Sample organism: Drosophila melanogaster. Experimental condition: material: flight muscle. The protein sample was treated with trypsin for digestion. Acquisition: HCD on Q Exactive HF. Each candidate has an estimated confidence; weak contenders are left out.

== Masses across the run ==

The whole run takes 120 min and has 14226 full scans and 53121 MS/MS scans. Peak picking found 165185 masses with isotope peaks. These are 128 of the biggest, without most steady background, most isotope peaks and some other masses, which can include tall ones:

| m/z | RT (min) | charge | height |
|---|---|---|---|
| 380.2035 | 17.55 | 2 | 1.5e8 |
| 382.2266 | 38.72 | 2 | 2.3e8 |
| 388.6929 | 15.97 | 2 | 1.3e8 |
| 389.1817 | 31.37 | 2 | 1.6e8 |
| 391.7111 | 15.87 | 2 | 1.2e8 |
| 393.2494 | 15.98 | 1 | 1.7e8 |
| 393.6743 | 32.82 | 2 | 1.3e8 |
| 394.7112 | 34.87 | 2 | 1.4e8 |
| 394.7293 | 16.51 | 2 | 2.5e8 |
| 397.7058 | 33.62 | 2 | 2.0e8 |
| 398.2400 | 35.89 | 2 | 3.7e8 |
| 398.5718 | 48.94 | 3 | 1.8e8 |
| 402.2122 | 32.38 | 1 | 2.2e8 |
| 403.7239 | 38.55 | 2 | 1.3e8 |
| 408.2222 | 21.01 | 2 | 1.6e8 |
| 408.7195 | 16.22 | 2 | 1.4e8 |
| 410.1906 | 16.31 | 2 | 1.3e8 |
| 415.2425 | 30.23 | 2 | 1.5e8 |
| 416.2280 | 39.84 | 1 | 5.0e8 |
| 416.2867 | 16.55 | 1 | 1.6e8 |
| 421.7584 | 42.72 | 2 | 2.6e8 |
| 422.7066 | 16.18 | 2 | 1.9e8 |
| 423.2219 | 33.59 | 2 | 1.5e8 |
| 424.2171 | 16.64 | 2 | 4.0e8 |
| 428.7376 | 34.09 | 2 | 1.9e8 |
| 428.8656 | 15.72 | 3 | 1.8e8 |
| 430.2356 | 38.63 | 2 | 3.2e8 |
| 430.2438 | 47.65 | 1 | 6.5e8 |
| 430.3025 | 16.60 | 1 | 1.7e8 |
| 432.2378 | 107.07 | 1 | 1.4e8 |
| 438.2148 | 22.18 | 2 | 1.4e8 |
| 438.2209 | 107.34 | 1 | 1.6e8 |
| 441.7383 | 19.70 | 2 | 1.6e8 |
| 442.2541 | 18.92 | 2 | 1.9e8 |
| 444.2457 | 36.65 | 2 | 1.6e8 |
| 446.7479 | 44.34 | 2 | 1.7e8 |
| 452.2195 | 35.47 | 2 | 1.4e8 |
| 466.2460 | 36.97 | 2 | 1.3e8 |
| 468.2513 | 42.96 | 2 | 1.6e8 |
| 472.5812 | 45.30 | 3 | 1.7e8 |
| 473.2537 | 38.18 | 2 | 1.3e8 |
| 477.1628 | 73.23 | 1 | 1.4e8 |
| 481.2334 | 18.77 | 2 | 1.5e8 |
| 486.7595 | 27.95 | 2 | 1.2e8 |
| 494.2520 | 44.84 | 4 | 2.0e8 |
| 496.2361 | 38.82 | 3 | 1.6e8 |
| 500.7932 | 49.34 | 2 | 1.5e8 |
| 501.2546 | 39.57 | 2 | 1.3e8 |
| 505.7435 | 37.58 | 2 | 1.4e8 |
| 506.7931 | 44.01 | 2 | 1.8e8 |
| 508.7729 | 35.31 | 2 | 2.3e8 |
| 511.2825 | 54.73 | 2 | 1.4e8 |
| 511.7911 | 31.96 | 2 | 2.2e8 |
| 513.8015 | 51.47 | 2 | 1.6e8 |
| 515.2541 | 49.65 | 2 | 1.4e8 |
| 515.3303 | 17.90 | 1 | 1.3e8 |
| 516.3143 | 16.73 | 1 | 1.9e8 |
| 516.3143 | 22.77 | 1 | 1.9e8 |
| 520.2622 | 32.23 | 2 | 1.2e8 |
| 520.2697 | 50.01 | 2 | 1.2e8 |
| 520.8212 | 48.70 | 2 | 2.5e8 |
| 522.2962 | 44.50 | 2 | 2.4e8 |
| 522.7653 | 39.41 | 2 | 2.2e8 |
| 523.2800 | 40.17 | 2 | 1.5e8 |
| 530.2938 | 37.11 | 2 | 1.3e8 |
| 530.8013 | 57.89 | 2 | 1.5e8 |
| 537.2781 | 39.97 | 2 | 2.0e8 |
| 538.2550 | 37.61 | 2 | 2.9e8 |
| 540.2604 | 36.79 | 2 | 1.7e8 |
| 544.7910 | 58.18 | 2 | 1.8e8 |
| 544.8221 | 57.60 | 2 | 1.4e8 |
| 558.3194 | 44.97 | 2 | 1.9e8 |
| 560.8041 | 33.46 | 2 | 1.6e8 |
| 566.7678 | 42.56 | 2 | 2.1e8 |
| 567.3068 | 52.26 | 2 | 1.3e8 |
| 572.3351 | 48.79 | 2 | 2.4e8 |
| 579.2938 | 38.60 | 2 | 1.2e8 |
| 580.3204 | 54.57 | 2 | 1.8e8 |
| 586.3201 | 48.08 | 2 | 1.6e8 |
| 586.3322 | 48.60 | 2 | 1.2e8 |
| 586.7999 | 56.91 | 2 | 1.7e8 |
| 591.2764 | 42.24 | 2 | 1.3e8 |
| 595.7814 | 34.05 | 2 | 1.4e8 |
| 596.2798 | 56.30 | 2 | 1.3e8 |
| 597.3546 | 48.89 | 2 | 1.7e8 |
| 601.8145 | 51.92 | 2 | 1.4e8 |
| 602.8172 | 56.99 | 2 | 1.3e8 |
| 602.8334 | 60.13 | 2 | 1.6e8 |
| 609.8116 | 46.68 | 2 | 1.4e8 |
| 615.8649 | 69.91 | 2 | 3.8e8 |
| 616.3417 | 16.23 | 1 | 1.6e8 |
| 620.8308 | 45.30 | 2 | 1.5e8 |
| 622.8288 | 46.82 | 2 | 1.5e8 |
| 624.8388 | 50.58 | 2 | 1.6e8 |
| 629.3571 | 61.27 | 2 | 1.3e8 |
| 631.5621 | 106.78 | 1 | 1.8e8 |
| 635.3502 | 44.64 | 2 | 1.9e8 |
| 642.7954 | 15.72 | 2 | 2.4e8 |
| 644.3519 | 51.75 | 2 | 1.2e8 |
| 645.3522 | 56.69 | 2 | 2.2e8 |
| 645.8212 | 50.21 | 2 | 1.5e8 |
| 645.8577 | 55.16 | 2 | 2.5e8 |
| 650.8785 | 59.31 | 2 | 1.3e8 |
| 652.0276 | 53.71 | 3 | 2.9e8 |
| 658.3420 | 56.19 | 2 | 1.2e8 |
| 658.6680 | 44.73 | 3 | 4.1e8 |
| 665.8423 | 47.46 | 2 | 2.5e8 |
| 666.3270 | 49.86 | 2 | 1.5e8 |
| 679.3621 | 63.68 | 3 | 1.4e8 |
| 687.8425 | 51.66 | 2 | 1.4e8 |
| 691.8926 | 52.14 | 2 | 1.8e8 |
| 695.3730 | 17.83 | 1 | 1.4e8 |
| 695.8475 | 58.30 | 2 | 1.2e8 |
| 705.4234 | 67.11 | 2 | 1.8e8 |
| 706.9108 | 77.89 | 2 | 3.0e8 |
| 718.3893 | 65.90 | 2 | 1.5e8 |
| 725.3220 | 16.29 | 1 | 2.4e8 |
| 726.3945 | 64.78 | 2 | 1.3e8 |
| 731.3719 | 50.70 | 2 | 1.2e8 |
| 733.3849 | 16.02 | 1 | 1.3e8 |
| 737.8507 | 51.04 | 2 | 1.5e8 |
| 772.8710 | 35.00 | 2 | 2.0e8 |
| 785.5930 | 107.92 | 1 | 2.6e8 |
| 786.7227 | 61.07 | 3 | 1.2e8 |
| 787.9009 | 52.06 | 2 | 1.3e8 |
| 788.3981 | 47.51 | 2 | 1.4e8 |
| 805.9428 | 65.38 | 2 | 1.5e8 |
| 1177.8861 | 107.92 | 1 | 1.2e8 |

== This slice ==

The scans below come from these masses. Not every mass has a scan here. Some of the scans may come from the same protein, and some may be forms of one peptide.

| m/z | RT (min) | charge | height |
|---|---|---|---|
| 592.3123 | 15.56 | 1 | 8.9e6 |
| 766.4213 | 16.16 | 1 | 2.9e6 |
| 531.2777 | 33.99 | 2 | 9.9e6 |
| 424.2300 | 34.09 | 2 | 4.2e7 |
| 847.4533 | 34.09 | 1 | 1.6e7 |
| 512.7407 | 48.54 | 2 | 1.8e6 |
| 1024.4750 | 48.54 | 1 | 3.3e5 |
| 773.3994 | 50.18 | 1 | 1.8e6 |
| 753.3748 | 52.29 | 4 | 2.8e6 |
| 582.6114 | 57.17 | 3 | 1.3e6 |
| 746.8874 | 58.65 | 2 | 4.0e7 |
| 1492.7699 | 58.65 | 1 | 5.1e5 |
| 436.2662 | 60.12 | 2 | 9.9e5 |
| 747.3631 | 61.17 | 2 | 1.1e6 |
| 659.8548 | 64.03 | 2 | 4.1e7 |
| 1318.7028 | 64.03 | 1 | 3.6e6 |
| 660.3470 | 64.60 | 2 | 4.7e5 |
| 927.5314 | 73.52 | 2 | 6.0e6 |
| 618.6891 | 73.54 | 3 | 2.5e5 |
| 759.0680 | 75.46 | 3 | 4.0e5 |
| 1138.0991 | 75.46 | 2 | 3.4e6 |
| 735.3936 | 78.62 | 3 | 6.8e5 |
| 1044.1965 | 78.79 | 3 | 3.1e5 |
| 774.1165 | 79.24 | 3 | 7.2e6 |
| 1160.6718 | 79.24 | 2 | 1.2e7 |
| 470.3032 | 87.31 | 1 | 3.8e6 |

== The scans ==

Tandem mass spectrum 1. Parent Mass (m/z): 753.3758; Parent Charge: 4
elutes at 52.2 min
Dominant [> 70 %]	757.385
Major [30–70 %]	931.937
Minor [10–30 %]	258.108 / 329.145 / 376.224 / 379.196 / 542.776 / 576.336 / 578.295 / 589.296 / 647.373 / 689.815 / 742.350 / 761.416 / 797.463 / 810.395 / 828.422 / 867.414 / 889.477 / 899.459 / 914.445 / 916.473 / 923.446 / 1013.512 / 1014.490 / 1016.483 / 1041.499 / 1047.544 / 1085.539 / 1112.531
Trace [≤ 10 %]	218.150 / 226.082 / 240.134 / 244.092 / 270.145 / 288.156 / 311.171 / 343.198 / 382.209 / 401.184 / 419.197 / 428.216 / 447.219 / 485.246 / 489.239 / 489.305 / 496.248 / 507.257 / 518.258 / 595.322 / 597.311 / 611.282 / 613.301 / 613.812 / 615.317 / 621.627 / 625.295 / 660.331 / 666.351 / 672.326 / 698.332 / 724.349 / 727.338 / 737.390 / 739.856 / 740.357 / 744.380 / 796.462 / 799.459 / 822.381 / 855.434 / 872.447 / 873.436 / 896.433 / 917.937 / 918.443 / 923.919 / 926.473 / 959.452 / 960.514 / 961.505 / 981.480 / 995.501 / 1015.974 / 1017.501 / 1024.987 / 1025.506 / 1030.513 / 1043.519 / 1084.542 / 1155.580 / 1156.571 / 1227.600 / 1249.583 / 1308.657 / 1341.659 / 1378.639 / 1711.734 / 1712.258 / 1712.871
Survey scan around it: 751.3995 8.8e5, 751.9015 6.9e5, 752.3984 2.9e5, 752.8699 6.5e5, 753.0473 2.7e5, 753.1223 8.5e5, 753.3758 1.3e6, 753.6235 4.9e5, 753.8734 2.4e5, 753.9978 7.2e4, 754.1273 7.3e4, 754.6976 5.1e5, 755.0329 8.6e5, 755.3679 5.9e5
Leading candidate: no confident match

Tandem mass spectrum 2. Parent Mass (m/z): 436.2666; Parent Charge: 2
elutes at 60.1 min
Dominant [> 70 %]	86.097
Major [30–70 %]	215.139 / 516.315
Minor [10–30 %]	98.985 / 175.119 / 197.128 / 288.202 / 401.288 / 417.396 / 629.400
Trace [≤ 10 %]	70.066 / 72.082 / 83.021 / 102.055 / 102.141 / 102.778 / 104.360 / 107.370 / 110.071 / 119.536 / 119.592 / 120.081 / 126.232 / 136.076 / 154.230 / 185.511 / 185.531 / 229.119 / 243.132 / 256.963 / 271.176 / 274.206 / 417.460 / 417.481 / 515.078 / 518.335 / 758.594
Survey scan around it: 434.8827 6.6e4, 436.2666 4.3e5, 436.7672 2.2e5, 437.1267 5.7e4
Leading candidate: ELLDIIR, 50% or ELIDLIR, 50%
Protein: S-adenosylmethionine synthase (Sams, P40320)
Peak assignments (first sequence):
m/z 86.097: L/I immonium
m/z 102.055: a1
m/z 175.119: y1
m/z 215.139: a2
m/z 229.119: internal LD
m/z 243.132: b2
m/z 271.176: y2-NH3
m/z 288.202: y2
m/z 401.288: y3
m/z 516.315: y4
m/z 629.400: y5

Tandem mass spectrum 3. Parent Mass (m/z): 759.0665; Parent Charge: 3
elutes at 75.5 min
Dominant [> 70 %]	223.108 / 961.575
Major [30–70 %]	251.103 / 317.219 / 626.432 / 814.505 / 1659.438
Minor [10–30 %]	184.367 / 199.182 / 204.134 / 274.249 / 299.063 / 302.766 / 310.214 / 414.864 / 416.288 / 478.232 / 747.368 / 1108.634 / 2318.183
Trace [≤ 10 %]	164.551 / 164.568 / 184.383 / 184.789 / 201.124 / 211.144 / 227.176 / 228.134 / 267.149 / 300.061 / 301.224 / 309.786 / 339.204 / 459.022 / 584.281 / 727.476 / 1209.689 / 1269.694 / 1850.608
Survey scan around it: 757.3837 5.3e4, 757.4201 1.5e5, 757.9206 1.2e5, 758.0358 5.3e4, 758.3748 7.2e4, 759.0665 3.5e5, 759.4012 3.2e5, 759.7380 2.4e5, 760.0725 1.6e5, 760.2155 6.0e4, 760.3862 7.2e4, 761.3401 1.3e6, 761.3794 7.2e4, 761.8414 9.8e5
Leading candidate: SYVQSTVTEATFFSTPLVLGK, 99%
Protein: Malate dehydrogenase, mitochondrial (Mdh2, Q9VEB1)
Peak assignments:
m/z 201.124: internal TV
m/z 204.134: y2
m/z 211.144: internal PL
m/z 223.108: a2
m/z 228.134: internal VQ
m/z 251.103: b2
m/z 310.214: internal PLV
m/z 317.219: y3
m/z 416.288: y4
m/z 478.232: b4
m/z 626.432: y6
m/z 727.476: y7
m/z 747.368: b7-H2O
m/z 814.505: y8
m/z 961.575: y9
m/z 1108.634: y10
m/z 1209.689: y11

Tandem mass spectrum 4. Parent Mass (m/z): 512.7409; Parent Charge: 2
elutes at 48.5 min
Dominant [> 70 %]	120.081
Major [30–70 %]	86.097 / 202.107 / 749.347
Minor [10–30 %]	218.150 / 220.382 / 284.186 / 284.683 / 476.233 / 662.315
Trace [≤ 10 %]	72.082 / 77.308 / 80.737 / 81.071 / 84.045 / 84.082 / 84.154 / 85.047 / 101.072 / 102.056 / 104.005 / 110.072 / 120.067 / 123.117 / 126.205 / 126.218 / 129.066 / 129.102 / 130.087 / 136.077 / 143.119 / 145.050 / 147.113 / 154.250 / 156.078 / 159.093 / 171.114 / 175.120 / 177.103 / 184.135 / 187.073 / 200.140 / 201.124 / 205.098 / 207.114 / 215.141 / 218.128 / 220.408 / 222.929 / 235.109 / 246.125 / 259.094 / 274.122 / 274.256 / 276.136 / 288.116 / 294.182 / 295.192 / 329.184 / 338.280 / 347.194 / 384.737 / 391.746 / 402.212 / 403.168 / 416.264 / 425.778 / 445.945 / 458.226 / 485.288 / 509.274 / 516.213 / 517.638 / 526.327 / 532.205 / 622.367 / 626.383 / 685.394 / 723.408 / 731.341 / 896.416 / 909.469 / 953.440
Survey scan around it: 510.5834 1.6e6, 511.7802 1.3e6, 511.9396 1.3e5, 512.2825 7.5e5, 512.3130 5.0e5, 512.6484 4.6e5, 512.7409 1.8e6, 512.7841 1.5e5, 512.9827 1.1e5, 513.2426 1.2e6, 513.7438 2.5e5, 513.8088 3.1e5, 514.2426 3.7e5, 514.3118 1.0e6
Leading candidate: AGFSWEEAK, 99%
Protein: S-adenosylmethionine synthase (Sams, P40320)
Peak assignments:
m/z 84.045: E-H2O immonium
m/z 84.082: K-NH3 immonium
m/z 101.072: a2
m/z 102.056: E immonium
m/z 120.081: F immonium
m/z 129.066: b2
m/z 129.102: y1-H2O
m/z 130.087: y1-NH3
m/z 147.113: y1
m/z 159.093: W immonium
m/z 177.103: internal GF-CO
m/z 200.140: y2-H2O
m/z 201.124: y2-NH3
m/z 205.098: internal GF
m/z 207.114: internal FS-CO
m/z 218.150: y2
m/z 235.109: internal FS
m/z 246.125: internal SW-CO
m/z 259.094: internal EE
m/z 274.122: internal SW
m/z 276.136: b3
m/z 329.184: y3-H2O
m/z 347.194: y3
m/z 458.226: y4-H2O
m/z 476.233: y4
m/z 516.213: internal WEEA
m/z 532.205: internal SWEE
m/z 662.315: y5
m/z 731.341: y6-H2O
m/z 749.347: y6
m/z 896.416: y7
m/z 953.440: y8

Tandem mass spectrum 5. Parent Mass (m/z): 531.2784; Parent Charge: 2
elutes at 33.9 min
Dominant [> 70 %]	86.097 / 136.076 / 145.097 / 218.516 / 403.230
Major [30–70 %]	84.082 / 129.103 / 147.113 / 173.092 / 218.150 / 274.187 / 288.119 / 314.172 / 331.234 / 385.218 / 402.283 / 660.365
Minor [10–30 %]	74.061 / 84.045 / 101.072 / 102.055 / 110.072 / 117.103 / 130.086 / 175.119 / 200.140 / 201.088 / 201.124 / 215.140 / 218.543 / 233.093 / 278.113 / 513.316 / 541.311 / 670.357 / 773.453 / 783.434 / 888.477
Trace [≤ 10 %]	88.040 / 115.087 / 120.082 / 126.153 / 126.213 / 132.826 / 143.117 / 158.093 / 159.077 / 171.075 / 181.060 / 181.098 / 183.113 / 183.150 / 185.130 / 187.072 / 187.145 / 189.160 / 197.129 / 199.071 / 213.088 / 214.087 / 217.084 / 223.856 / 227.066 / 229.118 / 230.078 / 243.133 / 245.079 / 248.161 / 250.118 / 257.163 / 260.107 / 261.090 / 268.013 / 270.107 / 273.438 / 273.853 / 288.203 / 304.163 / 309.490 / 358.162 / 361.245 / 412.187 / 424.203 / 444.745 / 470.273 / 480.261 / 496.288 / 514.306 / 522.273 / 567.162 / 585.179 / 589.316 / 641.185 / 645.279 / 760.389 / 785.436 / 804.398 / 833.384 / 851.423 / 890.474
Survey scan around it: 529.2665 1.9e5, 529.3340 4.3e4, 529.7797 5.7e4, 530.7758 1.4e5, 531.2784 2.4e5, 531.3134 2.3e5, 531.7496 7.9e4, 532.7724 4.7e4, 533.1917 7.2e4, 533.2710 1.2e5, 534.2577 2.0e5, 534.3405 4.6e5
Leading candidate: no confident match

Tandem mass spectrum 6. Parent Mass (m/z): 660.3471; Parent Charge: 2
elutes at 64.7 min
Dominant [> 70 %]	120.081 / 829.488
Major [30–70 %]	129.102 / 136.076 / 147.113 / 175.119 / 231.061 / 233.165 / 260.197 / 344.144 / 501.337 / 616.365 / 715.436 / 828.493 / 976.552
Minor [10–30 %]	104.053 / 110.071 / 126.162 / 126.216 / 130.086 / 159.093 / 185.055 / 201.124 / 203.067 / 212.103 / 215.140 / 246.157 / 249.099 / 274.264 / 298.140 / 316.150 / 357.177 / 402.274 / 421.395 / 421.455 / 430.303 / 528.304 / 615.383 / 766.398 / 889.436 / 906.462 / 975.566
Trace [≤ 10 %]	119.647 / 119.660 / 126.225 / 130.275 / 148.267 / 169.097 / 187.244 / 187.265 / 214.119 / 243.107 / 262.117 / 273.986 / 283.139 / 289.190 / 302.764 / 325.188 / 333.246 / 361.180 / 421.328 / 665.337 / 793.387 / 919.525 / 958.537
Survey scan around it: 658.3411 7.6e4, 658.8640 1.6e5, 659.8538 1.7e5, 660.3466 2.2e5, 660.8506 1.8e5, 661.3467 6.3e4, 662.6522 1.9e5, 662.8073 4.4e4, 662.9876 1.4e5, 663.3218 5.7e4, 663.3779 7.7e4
Leading candidate: DDLFNVN(+0.98)AGIIK, 95%
Protein: Malate dehydrogenase, mitochondrial (Mdh2, Q9VEB1)
Peak assignments:
m/z 120.081: F immonium
m/z 129.102: y1-H2O
m/z 130.086: y1-NH3
m/z 147.113: y1
m/z 203.067: a2
m/z 214.119: internal NV
m/z 231.061: b2
m/z 260.197: y2
m/z 262.117: internal FN
m/z 316.150: a3
m/z 344.144: b3
m/z 357.177: internal N(+0.98)AGI
m/z 430.303: y4
m/z 501.337: y5
m/z 616.365: y6
m/z 715.436: y7
m/z 829.488: y8
m/z 976.552: y9

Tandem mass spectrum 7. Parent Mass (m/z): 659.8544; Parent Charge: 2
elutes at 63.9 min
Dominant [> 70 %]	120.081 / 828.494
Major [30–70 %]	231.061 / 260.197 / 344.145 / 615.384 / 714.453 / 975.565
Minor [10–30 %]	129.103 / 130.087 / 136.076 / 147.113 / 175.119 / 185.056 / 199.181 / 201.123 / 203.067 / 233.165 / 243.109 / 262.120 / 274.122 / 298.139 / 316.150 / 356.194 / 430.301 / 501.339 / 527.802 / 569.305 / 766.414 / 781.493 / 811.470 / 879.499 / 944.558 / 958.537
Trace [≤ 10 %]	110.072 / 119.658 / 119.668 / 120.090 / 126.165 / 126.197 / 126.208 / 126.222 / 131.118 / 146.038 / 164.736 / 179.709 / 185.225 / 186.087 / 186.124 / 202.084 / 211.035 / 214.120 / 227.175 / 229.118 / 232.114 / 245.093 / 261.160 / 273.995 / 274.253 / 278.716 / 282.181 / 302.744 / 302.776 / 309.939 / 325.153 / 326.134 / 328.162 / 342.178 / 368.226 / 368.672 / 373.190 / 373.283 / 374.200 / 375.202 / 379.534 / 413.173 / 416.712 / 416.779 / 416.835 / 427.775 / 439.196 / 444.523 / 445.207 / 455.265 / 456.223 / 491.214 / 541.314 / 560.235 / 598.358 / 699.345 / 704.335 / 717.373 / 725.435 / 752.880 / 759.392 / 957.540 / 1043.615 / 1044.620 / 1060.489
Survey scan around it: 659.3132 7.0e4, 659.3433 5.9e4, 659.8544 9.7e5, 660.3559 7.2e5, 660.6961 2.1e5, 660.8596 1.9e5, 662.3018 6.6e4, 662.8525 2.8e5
Against scan 6, this peptide measures about 0.99 Da lighter. The peaks in common include scan 6's b2, b3, y1, y2, y4 and y5. Shifted by that mass: that scan's y6 to 615.384, y7 to 714.453, y8 to 828.494, y9 to 975.565.
Leading candidate: DDLFNVNAGIIK, 99%
Protein: Malate dehydrogenase, mitochondrial (Mdh2, Q9VEB1)
Peak assignments:
m/z 120.081: F immonium
m/z 129.103: y1-H2O
m/z 130.087: y1-NH3
m/z 147.113: y1
m/z 186.087: internal NA
m/z 186.124: internal NV-CO
m/z 199.181: internal II-CO
m/z 201.123: internal DL-CO
m/z 203.067: a2
m/z 214.120: internal NV
m/z 227.175: internal II
m/z 229.118: internal DL
m/z 231.061: b2
m/z 233.165: internal LF-CO
m/z 243.109: internal NAG
m/z 260.197: y2
m/z 261.160: internal LF
m/z 262.120: internal FN
m/z 316.150: a3
m/z 326.134: b3-H2O
m/z 328.162: internal NVN
m/z 342.178: internal VNAG
m/z 344.145: b3
m/z 356.194: internal NAGI
m/z 373.283: y3
m/z 375.202: internal LFN
m/z 430.301: y4
m/z 491.214: b4
m/z 501.339: y5
m/z 598.358: y6-NH3
m/z 615.384: y6
m/z 714.453: y7
m/z 811.470: y8-NH3
m/z 828.494: y8
m/z 958.537: y9-NH3
m/z 975.565: y9

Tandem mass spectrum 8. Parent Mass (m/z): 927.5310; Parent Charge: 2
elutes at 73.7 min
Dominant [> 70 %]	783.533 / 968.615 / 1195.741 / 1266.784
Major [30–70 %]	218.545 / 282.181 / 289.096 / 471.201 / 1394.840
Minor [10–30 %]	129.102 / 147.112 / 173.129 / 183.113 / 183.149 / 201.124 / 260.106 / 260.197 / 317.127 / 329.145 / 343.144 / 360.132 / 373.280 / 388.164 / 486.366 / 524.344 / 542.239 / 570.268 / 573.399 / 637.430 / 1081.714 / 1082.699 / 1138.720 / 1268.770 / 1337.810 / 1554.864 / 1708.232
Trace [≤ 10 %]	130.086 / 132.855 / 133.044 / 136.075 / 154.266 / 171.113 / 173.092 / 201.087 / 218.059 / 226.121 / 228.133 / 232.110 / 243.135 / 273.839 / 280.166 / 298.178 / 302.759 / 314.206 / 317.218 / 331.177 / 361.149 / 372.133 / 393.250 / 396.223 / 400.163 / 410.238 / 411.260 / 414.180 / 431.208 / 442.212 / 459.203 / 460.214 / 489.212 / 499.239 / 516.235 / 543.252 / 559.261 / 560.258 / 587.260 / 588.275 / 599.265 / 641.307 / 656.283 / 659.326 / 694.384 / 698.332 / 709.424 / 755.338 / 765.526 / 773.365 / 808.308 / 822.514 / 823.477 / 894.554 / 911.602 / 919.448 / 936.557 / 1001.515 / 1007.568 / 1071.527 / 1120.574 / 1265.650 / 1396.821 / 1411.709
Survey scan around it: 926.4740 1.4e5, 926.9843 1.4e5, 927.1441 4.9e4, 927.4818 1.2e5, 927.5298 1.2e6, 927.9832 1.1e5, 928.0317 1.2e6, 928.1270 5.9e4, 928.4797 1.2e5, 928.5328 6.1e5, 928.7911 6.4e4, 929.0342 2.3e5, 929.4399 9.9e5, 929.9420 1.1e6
Leading candidate: VTVC(+57.02)GAAGGIGQPLSLLLK, 99%
Protein: Malate dehydrogenase, mitochondrial (Mdh2, Q9VEB1)
Peak assignments:
m/z 129.102: y1-H2O
m/z 130.086: y1-NH3
m/z 133.044: C(cam) immonium
m/z 147.112: y1
m/z 171.113: internal GI
m/z 173.129: a2
m/z 183.113: b2-H2O
m/z 201.124: b2
m/z 218.059: internal C(+57.02)G
m/z 226.121: internal QP
m/z 228.133: internal GGI
m/z 232.110: internal VC(+57.02)-CO
m/z 260.106: internal VC(+57.02)
m/z 260.197: y2
m/z 280.166: internal PLS-H2O
m/z 282.181: b3-H2O
m/z 289.096: internal C(+57.02)GA
m/z 298.178: internal PLS
m/z 314.206: internal LSL
m/z 317.127: internal VC(+57.02)G
m/z 360.132: internal C(+57.02)GAA
m/z 373.280: y3
m/z 388.164: internal VC(+57.02)GA
m/z 396.223: internal IGQP
m/z 411.260: internal PLSL
m/z 442.212: b4-H2O
m/z 486.366: y4
m/z 499.239: b5-H2O
m/z 524.344: internal PLSLL
m/z 570.268: b6-H2O
m/z 573.399: y5
m/z 588.275: b6
m/z 637.430: internal PLSLLL
m/z 641.307: b7-H2O
m/z 659.326: b7
m/z 698.332: b8-H2O
m/z 765.526: y7-H2O
m/z 773.365: b9
m/z 783.533: y7
m/z 894.554: y8-NH3
m/z 911.602: y8
m/z 968.615: y9
m/z 1071.527: b12
m/z 1081.714: y10
m/z 1138.720: y11
m/z 1195.741: y12
m/z 1266.784: y13
m/z 1337.810: y14
m/z 1394.840: y15
m/z 1554.864: y16

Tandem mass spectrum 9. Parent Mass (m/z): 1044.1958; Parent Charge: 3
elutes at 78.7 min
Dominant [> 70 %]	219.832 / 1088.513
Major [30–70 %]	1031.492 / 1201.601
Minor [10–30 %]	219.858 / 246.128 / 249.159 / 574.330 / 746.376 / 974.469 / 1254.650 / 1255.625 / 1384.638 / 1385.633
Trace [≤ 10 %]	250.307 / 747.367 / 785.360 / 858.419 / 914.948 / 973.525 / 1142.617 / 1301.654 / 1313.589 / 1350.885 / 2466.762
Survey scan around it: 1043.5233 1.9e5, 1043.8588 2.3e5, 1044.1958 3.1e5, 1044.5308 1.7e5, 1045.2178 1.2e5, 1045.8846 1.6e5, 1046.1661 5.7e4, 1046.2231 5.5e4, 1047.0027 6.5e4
Leading candidate: YIDANTIVHINPC(+57.02)GLFVIGGPMGDAGLTGR via the M+2 peak, 75% or YIDAN(+0.98)TIVHINPC(+57.02)GLFVIGGPMGDAGLTGR via the M+1 peak, 5% or YIDANTIVHIN(+0.98)PC(+57.02)GLFVIGGPMGDAGLTGR via the M+1 peak, 5%
Protein: S-adenosylmethionine synthase (Sams, P40320)
Peak assignments (first sequence):
m/z 249.159: a2
m/z 574.330: y6
m/z 746.376: y8
m/z 747.367: b13-H2O^2
m/z 914.948: b16^2
m/z 974.469: y10
m/z 1031.492: y11
m/z 1088.513: y12
m/z 1201.601: y13
m/z 1254.650: b11

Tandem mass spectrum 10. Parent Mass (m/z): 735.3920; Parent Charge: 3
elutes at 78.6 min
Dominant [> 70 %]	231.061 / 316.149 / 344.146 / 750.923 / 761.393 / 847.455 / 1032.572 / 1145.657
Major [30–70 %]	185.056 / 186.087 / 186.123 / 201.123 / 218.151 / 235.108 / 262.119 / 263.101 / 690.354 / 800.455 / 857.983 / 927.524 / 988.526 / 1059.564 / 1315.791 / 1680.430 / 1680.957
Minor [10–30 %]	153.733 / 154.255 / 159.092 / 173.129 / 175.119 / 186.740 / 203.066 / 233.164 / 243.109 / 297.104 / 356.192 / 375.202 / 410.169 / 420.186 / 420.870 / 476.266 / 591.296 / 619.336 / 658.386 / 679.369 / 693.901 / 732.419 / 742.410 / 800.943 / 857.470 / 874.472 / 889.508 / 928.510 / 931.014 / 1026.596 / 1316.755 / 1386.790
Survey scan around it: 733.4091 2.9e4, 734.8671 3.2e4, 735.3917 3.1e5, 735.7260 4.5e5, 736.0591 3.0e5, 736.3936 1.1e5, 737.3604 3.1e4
Relative to scan 7, the neutral mass is about 885.46 Da heavier. Recurring here: that scan's b2 and b3. Moved by the same mass: scan 7's y1 to 1032.572 (y9 here), y2 to 1145.657 (y10 here), y5 to 1386.790 (y13 here).
Leading candidate: DDLFNVNAGIIK(+57.02)DISNSIAK, 90%
Protein: Malate dehydrogenase, mitochondrial (Mdh2, Q9VEB1)
Peak assignments:
m/z 186.087: internal NA
m/z 201.123: y2-NH3
m/z 203.066: a2
m/z 218.151: y2
m/z 231.061: b2
m/z 243.109: internal NAG
m/z 262.119: internal FN
m/z 316.149: a3
m/z 344.146: b3
m/z 356.192: internal NAGI
m/z 375.202: internal LFN
m/z 619.336: y6
m/z 658.386: y12^2
m/z 679.369: b12^2
m/z 693.901: y13^2
m/z 732.419: y7
m/z 742.410: y14-NH3^2
m/z 750.923: y14^2
m/z 800.455: y15^2
m/z 847.455: y8
m/z 857.470: y16^2
m/z 931.014: y17^2
m/z 1032.572: y9
m/z 1145.657: y10
m/z 1386.790: y13

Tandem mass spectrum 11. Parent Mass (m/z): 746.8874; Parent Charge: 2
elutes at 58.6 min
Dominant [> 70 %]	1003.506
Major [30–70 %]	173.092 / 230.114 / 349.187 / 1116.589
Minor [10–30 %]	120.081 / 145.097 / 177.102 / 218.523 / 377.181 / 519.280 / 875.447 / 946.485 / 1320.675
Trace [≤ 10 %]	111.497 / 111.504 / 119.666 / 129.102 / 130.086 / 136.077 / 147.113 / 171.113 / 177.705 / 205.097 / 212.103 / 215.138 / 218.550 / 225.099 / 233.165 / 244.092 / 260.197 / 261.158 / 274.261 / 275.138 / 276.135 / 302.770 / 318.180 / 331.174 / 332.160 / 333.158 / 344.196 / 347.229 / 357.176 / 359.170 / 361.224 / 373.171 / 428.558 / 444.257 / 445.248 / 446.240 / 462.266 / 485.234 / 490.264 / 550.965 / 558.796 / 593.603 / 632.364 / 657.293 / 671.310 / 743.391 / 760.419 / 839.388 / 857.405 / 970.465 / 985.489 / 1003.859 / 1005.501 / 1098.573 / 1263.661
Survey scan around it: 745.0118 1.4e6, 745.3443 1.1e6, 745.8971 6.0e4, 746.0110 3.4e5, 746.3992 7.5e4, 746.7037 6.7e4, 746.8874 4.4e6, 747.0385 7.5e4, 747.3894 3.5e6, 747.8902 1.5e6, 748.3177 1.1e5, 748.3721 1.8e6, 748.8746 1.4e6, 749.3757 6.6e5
Leading candidate: TAGFIGADQLGDSLK, 99%
Protein: Malate dehydrogenase, mitochondrial (Mdh2, Q9VEB1)
Peak assignments:
m/z 120.081: F immonium
m/z 129.102: y1-H2O
m/z 130.086: y1-NH3
m/z 145.097: a2
m/z 147.113: y1
m/z 171.113: internal IG
m/z 173.092: b2
m/z 177.102: internal GF-CO
m/z 205.097: internal GF
m/z 212.103: b3-H2O
m/z 230.114: b3
m/z 233.165: internal FI-CO
m/z 244.092: internal DQ
m/z 260.197: y2
m/z 261.158: internal FI
m/z 276.135: internal AGF
m/z 318.180: internal GFI
m/z 347.229: y3
m/z 349.187: a4
m/z 357.176: internal DQL
m/z 359.170: b4-H2O
m/z 373.171: internal LGDS
m/z 377.181: b4
m/z 490.264: b5
m/z 519.280: y5
m/z 558.796: y11^2
m/z 632.364: y6
m/z 743.391: y7-NH3
m/z 760.419: y7
m/z 875.447: y8
m/z 946.485: y9
m/z 985.489: y10-H2O
m/z 1003.506: y10
m/z 1098.573: y11-H2O
m/z 1116.589: y11
m/z 1263.661: y12
m/z 1320.675: y13

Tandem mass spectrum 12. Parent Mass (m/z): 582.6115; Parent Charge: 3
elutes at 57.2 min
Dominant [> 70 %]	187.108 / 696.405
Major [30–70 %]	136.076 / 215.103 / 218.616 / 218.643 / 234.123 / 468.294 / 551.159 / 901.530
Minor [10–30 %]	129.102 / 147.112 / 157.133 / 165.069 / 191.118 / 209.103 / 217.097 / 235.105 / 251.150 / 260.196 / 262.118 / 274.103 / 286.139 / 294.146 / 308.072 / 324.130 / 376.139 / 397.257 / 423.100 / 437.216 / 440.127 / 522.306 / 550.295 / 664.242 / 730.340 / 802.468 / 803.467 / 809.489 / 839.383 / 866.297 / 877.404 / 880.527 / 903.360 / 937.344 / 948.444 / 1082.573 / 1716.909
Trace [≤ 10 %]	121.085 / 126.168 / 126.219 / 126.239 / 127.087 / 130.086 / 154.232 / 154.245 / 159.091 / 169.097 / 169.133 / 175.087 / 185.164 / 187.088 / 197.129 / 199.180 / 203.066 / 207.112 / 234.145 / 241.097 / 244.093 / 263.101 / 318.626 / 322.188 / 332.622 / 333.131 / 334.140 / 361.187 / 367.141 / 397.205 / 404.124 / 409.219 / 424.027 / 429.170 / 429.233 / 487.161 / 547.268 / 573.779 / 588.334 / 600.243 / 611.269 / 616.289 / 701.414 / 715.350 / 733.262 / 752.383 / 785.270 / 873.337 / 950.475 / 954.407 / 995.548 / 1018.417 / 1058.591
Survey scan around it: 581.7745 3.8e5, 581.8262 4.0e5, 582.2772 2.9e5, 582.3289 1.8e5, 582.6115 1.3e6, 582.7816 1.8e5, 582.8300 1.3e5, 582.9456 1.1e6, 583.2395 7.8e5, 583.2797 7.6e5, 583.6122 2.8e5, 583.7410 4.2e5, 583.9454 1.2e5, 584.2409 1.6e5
Leading candidate: M(+15.99)C(+57.02)DQISDAILDAHLK, 99%
Protein: S-adenosylmethionine synthase (Sams, P40320)
Peak assignments:
m/z 129.102: y1-H2O
m/z 130.086: y1-NH3
m/z 147.112: y1
m/z 260.196: y2
m/z 274.103: internal SDA
m/z 308.072: b2
m/z 322.188: internal AHL
m/z 324.130: internal DAH
m/z 397.257: y3
m/z 404.124: internal C(+57.02)DQ
m/z 423.100: b3
m/z 437.216: internal LDAH
m/z 468.294: y4
m/z 487.161: b4-CH4SO
m/z 551.159: b4
m/z 600.243: b5-CH4SO
m/z 664.242: b5
m/z 696.405: y6
m/z 733.262: b6-H2O
m/z 809.489: y7
m/z 866.297: b7
m/z 873.337: b8-CH4SO
m/z 880.527: y8
m/z 937.344: b8
m/z 995.548: y9
m/z 1082.573: y10

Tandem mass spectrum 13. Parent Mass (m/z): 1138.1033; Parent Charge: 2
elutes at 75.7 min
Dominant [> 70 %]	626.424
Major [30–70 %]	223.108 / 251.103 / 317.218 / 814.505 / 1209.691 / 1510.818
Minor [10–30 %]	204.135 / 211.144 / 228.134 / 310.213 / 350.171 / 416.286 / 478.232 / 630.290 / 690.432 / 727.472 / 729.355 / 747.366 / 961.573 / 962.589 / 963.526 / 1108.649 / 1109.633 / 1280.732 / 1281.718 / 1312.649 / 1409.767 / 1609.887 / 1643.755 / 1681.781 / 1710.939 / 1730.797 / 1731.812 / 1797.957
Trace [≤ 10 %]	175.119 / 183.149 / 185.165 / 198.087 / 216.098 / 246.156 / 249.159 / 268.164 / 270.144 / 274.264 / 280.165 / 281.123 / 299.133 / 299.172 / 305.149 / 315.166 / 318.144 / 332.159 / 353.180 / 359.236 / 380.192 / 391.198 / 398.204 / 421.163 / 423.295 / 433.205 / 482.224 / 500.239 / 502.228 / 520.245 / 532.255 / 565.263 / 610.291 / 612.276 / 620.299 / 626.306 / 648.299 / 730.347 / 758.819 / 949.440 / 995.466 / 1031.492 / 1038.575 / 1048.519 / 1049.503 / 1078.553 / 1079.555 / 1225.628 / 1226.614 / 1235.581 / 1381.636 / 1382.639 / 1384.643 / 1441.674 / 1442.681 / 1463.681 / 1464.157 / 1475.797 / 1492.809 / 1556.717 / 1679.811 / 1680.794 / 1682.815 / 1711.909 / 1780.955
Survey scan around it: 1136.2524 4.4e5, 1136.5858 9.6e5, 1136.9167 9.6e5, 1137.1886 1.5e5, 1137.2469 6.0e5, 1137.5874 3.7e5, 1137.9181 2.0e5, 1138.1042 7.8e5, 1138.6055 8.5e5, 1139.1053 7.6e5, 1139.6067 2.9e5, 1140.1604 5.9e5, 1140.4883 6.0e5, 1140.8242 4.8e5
Same neutral mass as scan 3, in a different charge state and at about the same time. Shared peaks include that scan's y3, y4, y6, y7, y8, y9, y10 and y11.
Leading candidate: SYVQSTVTEATFFSTPLVLGK, 99%
Protein: Malate dehydrogenase, mitochondrial (Mdh2, Q9VEB1)
Peak assignments:
m/z 183.149: internal PL-CO
m/z 198.087: internal QS-H2O
m/z 204.135: y2
m/z 211.144: internal PL
m/z 216.098: internal QS
m/z 223.108: a2
m/z 228.134: internal VQ
m/z 251.103: b2
m/z 310.213: internal PLV
m/z 315.166: internal VQS
m/z 317.218: y3
m/z 332.159: b3-H2O
m/z 350.171: b3
m/z 391.198: internal YVQ
m/z 416.286: y4
m/z 423.295: internal PLVL
m/z 478.232: b4
m/z 565.263: b5
m/z 626.424: y6
m/z 648.299: b6-H2O
m/z 727.472: y7
m/z 747.366: b7-H2O
m/z 814.505: y8
m/z 961.573: y9
m/z 963.526: y18^2
m/z 995.466: b9
m/z 1108.649: y10
m/z 1209.691: y11
m/z 1280.732: y12
m/z 1409.767: y13
m/z 1492.809: y14-H2O
m/z 1510.818: y14
m/z 1609.887: y15
m/z 1710.939: y16
m/z 1780.955: y17-NH3
m/z 1797.957: y17

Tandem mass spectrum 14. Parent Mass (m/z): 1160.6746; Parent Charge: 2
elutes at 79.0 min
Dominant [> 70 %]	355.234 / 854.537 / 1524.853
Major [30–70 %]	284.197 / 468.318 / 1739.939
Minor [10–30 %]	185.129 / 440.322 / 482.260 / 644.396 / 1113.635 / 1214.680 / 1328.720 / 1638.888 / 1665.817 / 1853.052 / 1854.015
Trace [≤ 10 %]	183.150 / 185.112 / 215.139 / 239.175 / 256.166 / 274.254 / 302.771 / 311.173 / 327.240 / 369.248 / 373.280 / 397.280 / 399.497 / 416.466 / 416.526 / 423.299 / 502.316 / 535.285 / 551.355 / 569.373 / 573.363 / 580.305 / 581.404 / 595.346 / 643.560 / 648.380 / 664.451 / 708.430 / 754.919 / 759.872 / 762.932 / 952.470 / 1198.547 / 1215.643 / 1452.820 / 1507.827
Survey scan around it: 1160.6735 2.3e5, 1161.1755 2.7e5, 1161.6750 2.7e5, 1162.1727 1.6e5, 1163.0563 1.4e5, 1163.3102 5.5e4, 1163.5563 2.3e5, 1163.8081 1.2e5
Leading candidate: ALVAIITNPVNTC(+57.02)VPIAAEILK, 99%
Protein: Malate dehydrogenase, mitochondrial (Mdh2, Q9VEB1)
Peak assignments:
m/z 185.129: b2
m/z 215.139: internal IT
m/z 256.166: internal IAA
m/z 284.197: b3
m/z 311.173: internal NPV
m/z 327.240: a4
m/z 355.234: b4
m/z 373.280: y3
m/z 397.280: internal LVAI
m/z 440.322: a5
m/z 468.318: b5
m/z 482.260: internal PIAAE
m/z 502.316: y4
m/z 573.363: y5
m/z 581.404: b6
m/z 595.346: internal PIAAEI
m/z 644.396: y6
m/z 664.451: b7-H2O
m/z 762.932: y14^2
m/z 854.537: y8
m/z 1113.635: y10
m/z 1214.680: y11
m/z 1328.720: y12
m/z 1507.827: y14-NH3
m/z 1524.853: y14
m/z 1638.888: y15
m/z 1739.939: y16
m/z 1853.052: y17

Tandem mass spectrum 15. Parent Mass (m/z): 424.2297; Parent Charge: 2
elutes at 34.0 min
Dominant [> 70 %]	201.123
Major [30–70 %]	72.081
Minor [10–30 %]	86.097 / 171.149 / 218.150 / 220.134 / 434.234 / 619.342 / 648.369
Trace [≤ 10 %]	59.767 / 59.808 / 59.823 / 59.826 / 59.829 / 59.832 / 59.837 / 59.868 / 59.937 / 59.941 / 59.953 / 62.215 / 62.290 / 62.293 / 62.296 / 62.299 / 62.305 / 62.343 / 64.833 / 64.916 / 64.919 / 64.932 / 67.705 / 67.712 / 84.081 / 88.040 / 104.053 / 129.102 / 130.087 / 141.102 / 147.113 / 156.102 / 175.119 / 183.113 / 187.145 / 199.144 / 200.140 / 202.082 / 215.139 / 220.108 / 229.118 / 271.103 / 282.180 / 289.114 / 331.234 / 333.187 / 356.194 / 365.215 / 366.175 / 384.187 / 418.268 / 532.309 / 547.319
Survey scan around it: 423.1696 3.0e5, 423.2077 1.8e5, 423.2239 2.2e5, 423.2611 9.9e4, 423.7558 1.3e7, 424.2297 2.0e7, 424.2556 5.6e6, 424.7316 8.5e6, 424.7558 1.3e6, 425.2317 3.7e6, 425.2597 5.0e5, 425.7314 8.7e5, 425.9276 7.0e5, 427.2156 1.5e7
Leading candidate: DISNSIAK, 99%
Protein: Malate dehydrogenase, mitochondrial (Mdh2, Q9VEB1)
Peak assignments:
m/z 84.081: K-NH3 immonium
m/z 86.097: L/I immonium
m/z 88.040: a1
m/z 129.102: y1-H2O
m/z 130.087: y1-NH3
m/z 147.113: y1
m/z 200.140: y2-H2O
m/z 201.123: a2
m/z 202.082: internal SN
m/z 218.150: y2
m/z 229.118: b2
m/z 271.103: internal SNS-H2O
m/z 289.114: internal SNS
m/z 331.234: y3
m/z 418.268: y4
m/z 532.309: y5
m/z 619.342: y6
Probably mixed in: VVTITGTR, charge 2, m/z 423.76; its peaks: y1 175.119, b2 199.144, y3 333.187, y4 434.234, y5 547.319, y6 648.369

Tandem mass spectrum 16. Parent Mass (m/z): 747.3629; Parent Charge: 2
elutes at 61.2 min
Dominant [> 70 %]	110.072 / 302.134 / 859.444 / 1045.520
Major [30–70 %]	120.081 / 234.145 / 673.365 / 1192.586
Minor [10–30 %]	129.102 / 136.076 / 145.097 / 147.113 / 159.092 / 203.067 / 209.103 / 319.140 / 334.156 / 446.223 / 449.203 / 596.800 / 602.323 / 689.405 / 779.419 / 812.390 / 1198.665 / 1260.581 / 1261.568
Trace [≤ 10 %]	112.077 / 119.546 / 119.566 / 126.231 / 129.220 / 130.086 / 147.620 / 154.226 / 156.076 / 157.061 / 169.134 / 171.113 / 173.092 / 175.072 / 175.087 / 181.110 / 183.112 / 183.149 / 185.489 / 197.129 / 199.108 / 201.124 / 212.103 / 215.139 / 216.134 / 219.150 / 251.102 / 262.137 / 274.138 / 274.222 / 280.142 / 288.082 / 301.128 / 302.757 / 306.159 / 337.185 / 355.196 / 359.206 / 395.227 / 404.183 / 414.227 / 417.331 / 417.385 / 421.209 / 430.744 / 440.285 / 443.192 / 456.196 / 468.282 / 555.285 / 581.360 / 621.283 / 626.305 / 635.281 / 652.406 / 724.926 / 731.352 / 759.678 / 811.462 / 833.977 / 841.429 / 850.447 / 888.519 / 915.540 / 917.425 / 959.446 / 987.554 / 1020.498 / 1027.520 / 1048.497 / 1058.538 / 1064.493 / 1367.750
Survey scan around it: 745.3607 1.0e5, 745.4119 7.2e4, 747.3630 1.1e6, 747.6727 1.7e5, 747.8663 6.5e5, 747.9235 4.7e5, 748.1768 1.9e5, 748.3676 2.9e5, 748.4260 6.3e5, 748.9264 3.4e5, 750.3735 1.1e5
Leading candidate: SDVFWWARPDSK, 99%
Protein: S-adenosylmethionine synthase (Sams, P40320)
Peak assignments:
m/z 120.081: F immonium
m/z 129.102: y1-H2O
m/z 130.086: y1-NH3
m/z 147.113: y1
m/z 159.092: W immonium
m/z 175.072: a2
m/z 203.067: b2
m/z 216.134: y2-H2O
m/z 234.145: y2
m/z 274.138: a3
m/z 302.134: b3
m/z 306.159: internal FW-CO
m/z 334.156: internal FW
m/z 337.185: y6^2
m/z 414.227: internal WAR
m/z 421.209: a4
m/z 446.223: y4
m/z 449.203: b4
m/z 596.800: y9^2
m/z 602.323: y5
m/z 635.281: b5
m/z 673.365: y6
m/z 841.429: y7-H2O
m/z 859.444: y7
m/z 1020.498: a8
m/z 1027.520: y8-H2O
m/z 1045.520: y8
m/z 1048.497: b8
m/z 1192.586: y9
m/z 1260.581: b10

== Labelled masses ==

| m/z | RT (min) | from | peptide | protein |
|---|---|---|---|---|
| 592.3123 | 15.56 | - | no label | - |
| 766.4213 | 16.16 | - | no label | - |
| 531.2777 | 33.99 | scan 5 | no label | - |
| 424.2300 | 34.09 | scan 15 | DISNSIAK | Mdh2 |
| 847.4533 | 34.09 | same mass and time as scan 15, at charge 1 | DISNSIAK | Mdh2 |
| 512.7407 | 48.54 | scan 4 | AGFSWEEAK | Sams |
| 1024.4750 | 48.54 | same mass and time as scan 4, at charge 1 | AGFSWEEAK | Sams |
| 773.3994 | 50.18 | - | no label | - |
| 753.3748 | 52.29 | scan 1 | no label | - |
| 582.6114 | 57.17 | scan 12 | M(+15.99)C(+57.02)DQISDAILDAHLK | Sams |
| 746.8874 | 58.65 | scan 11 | TAGFIGADQLGDSLK | Mdh2 |
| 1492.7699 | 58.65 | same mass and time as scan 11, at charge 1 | TAGFIGADQLGDSLK | Mdh2 |
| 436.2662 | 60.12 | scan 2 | ELLDIIR (I or L uncertain) | Sams |
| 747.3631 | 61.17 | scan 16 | SDVFWWARPDSK | Sams |
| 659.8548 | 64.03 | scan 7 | DDLFNVNAGIIK | Mdh2 |
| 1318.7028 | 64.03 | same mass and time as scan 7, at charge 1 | DDLFNVNAGIIK | Mdh2 |
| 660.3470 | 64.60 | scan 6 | DDLFNVN(+0.98)AGIIK | Mdh2 |
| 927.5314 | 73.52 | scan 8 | VTVC(+57.02)GAAGGIGQPLSLLLK | Mdh2 |
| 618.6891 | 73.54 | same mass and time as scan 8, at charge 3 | VTVC(+57.02)GAAGGIGQPLSLLLK | Mdh2 |
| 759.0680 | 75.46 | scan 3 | SYVQSTVTEATFFSTPLVLGK | Mdh2 |
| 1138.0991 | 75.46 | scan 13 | SYVQSTVTEATFFSTPLVLGK | Mdh2 |
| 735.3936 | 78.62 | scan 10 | DDLFNVNAGIIK(+57.02)DISNSIAK | Mdh2 |
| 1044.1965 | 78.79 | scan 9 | YIDANTIVHINPC(+57.02)GLFVIGGPMGDAGLTGR via the M+2 peak (uncertain) | Sams |
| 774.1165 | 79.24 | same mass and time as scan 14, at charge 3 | ALVAIITNPVNTC(+57.02)VPIAAEILK | Mdh2 |
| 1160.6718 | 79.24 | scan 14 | ALVAIITNPVNTC(+57.02)VPIAAEILK | Mdh2 |
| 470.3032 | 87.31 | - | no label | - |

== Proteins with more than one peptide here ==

- Scans 2, 4, 9, 12 and 16: 5 peptides of S-adenosylmethionine synthase (Sams, P40320). These scans cover residues 44-58, 181-192, 246-275, 355-361 and 394-402 of its 408 residues.
- Scans 3, 6, 7, 8, 10, 11, 13, 14 and 15: 7 peptides of Malate dehydrogenase, mitochondrial (Mdh2, Q9VEB1). These scans cover residues 27-45, 77-91, 111-130, 135-156 and 276-296 of its 336 residues.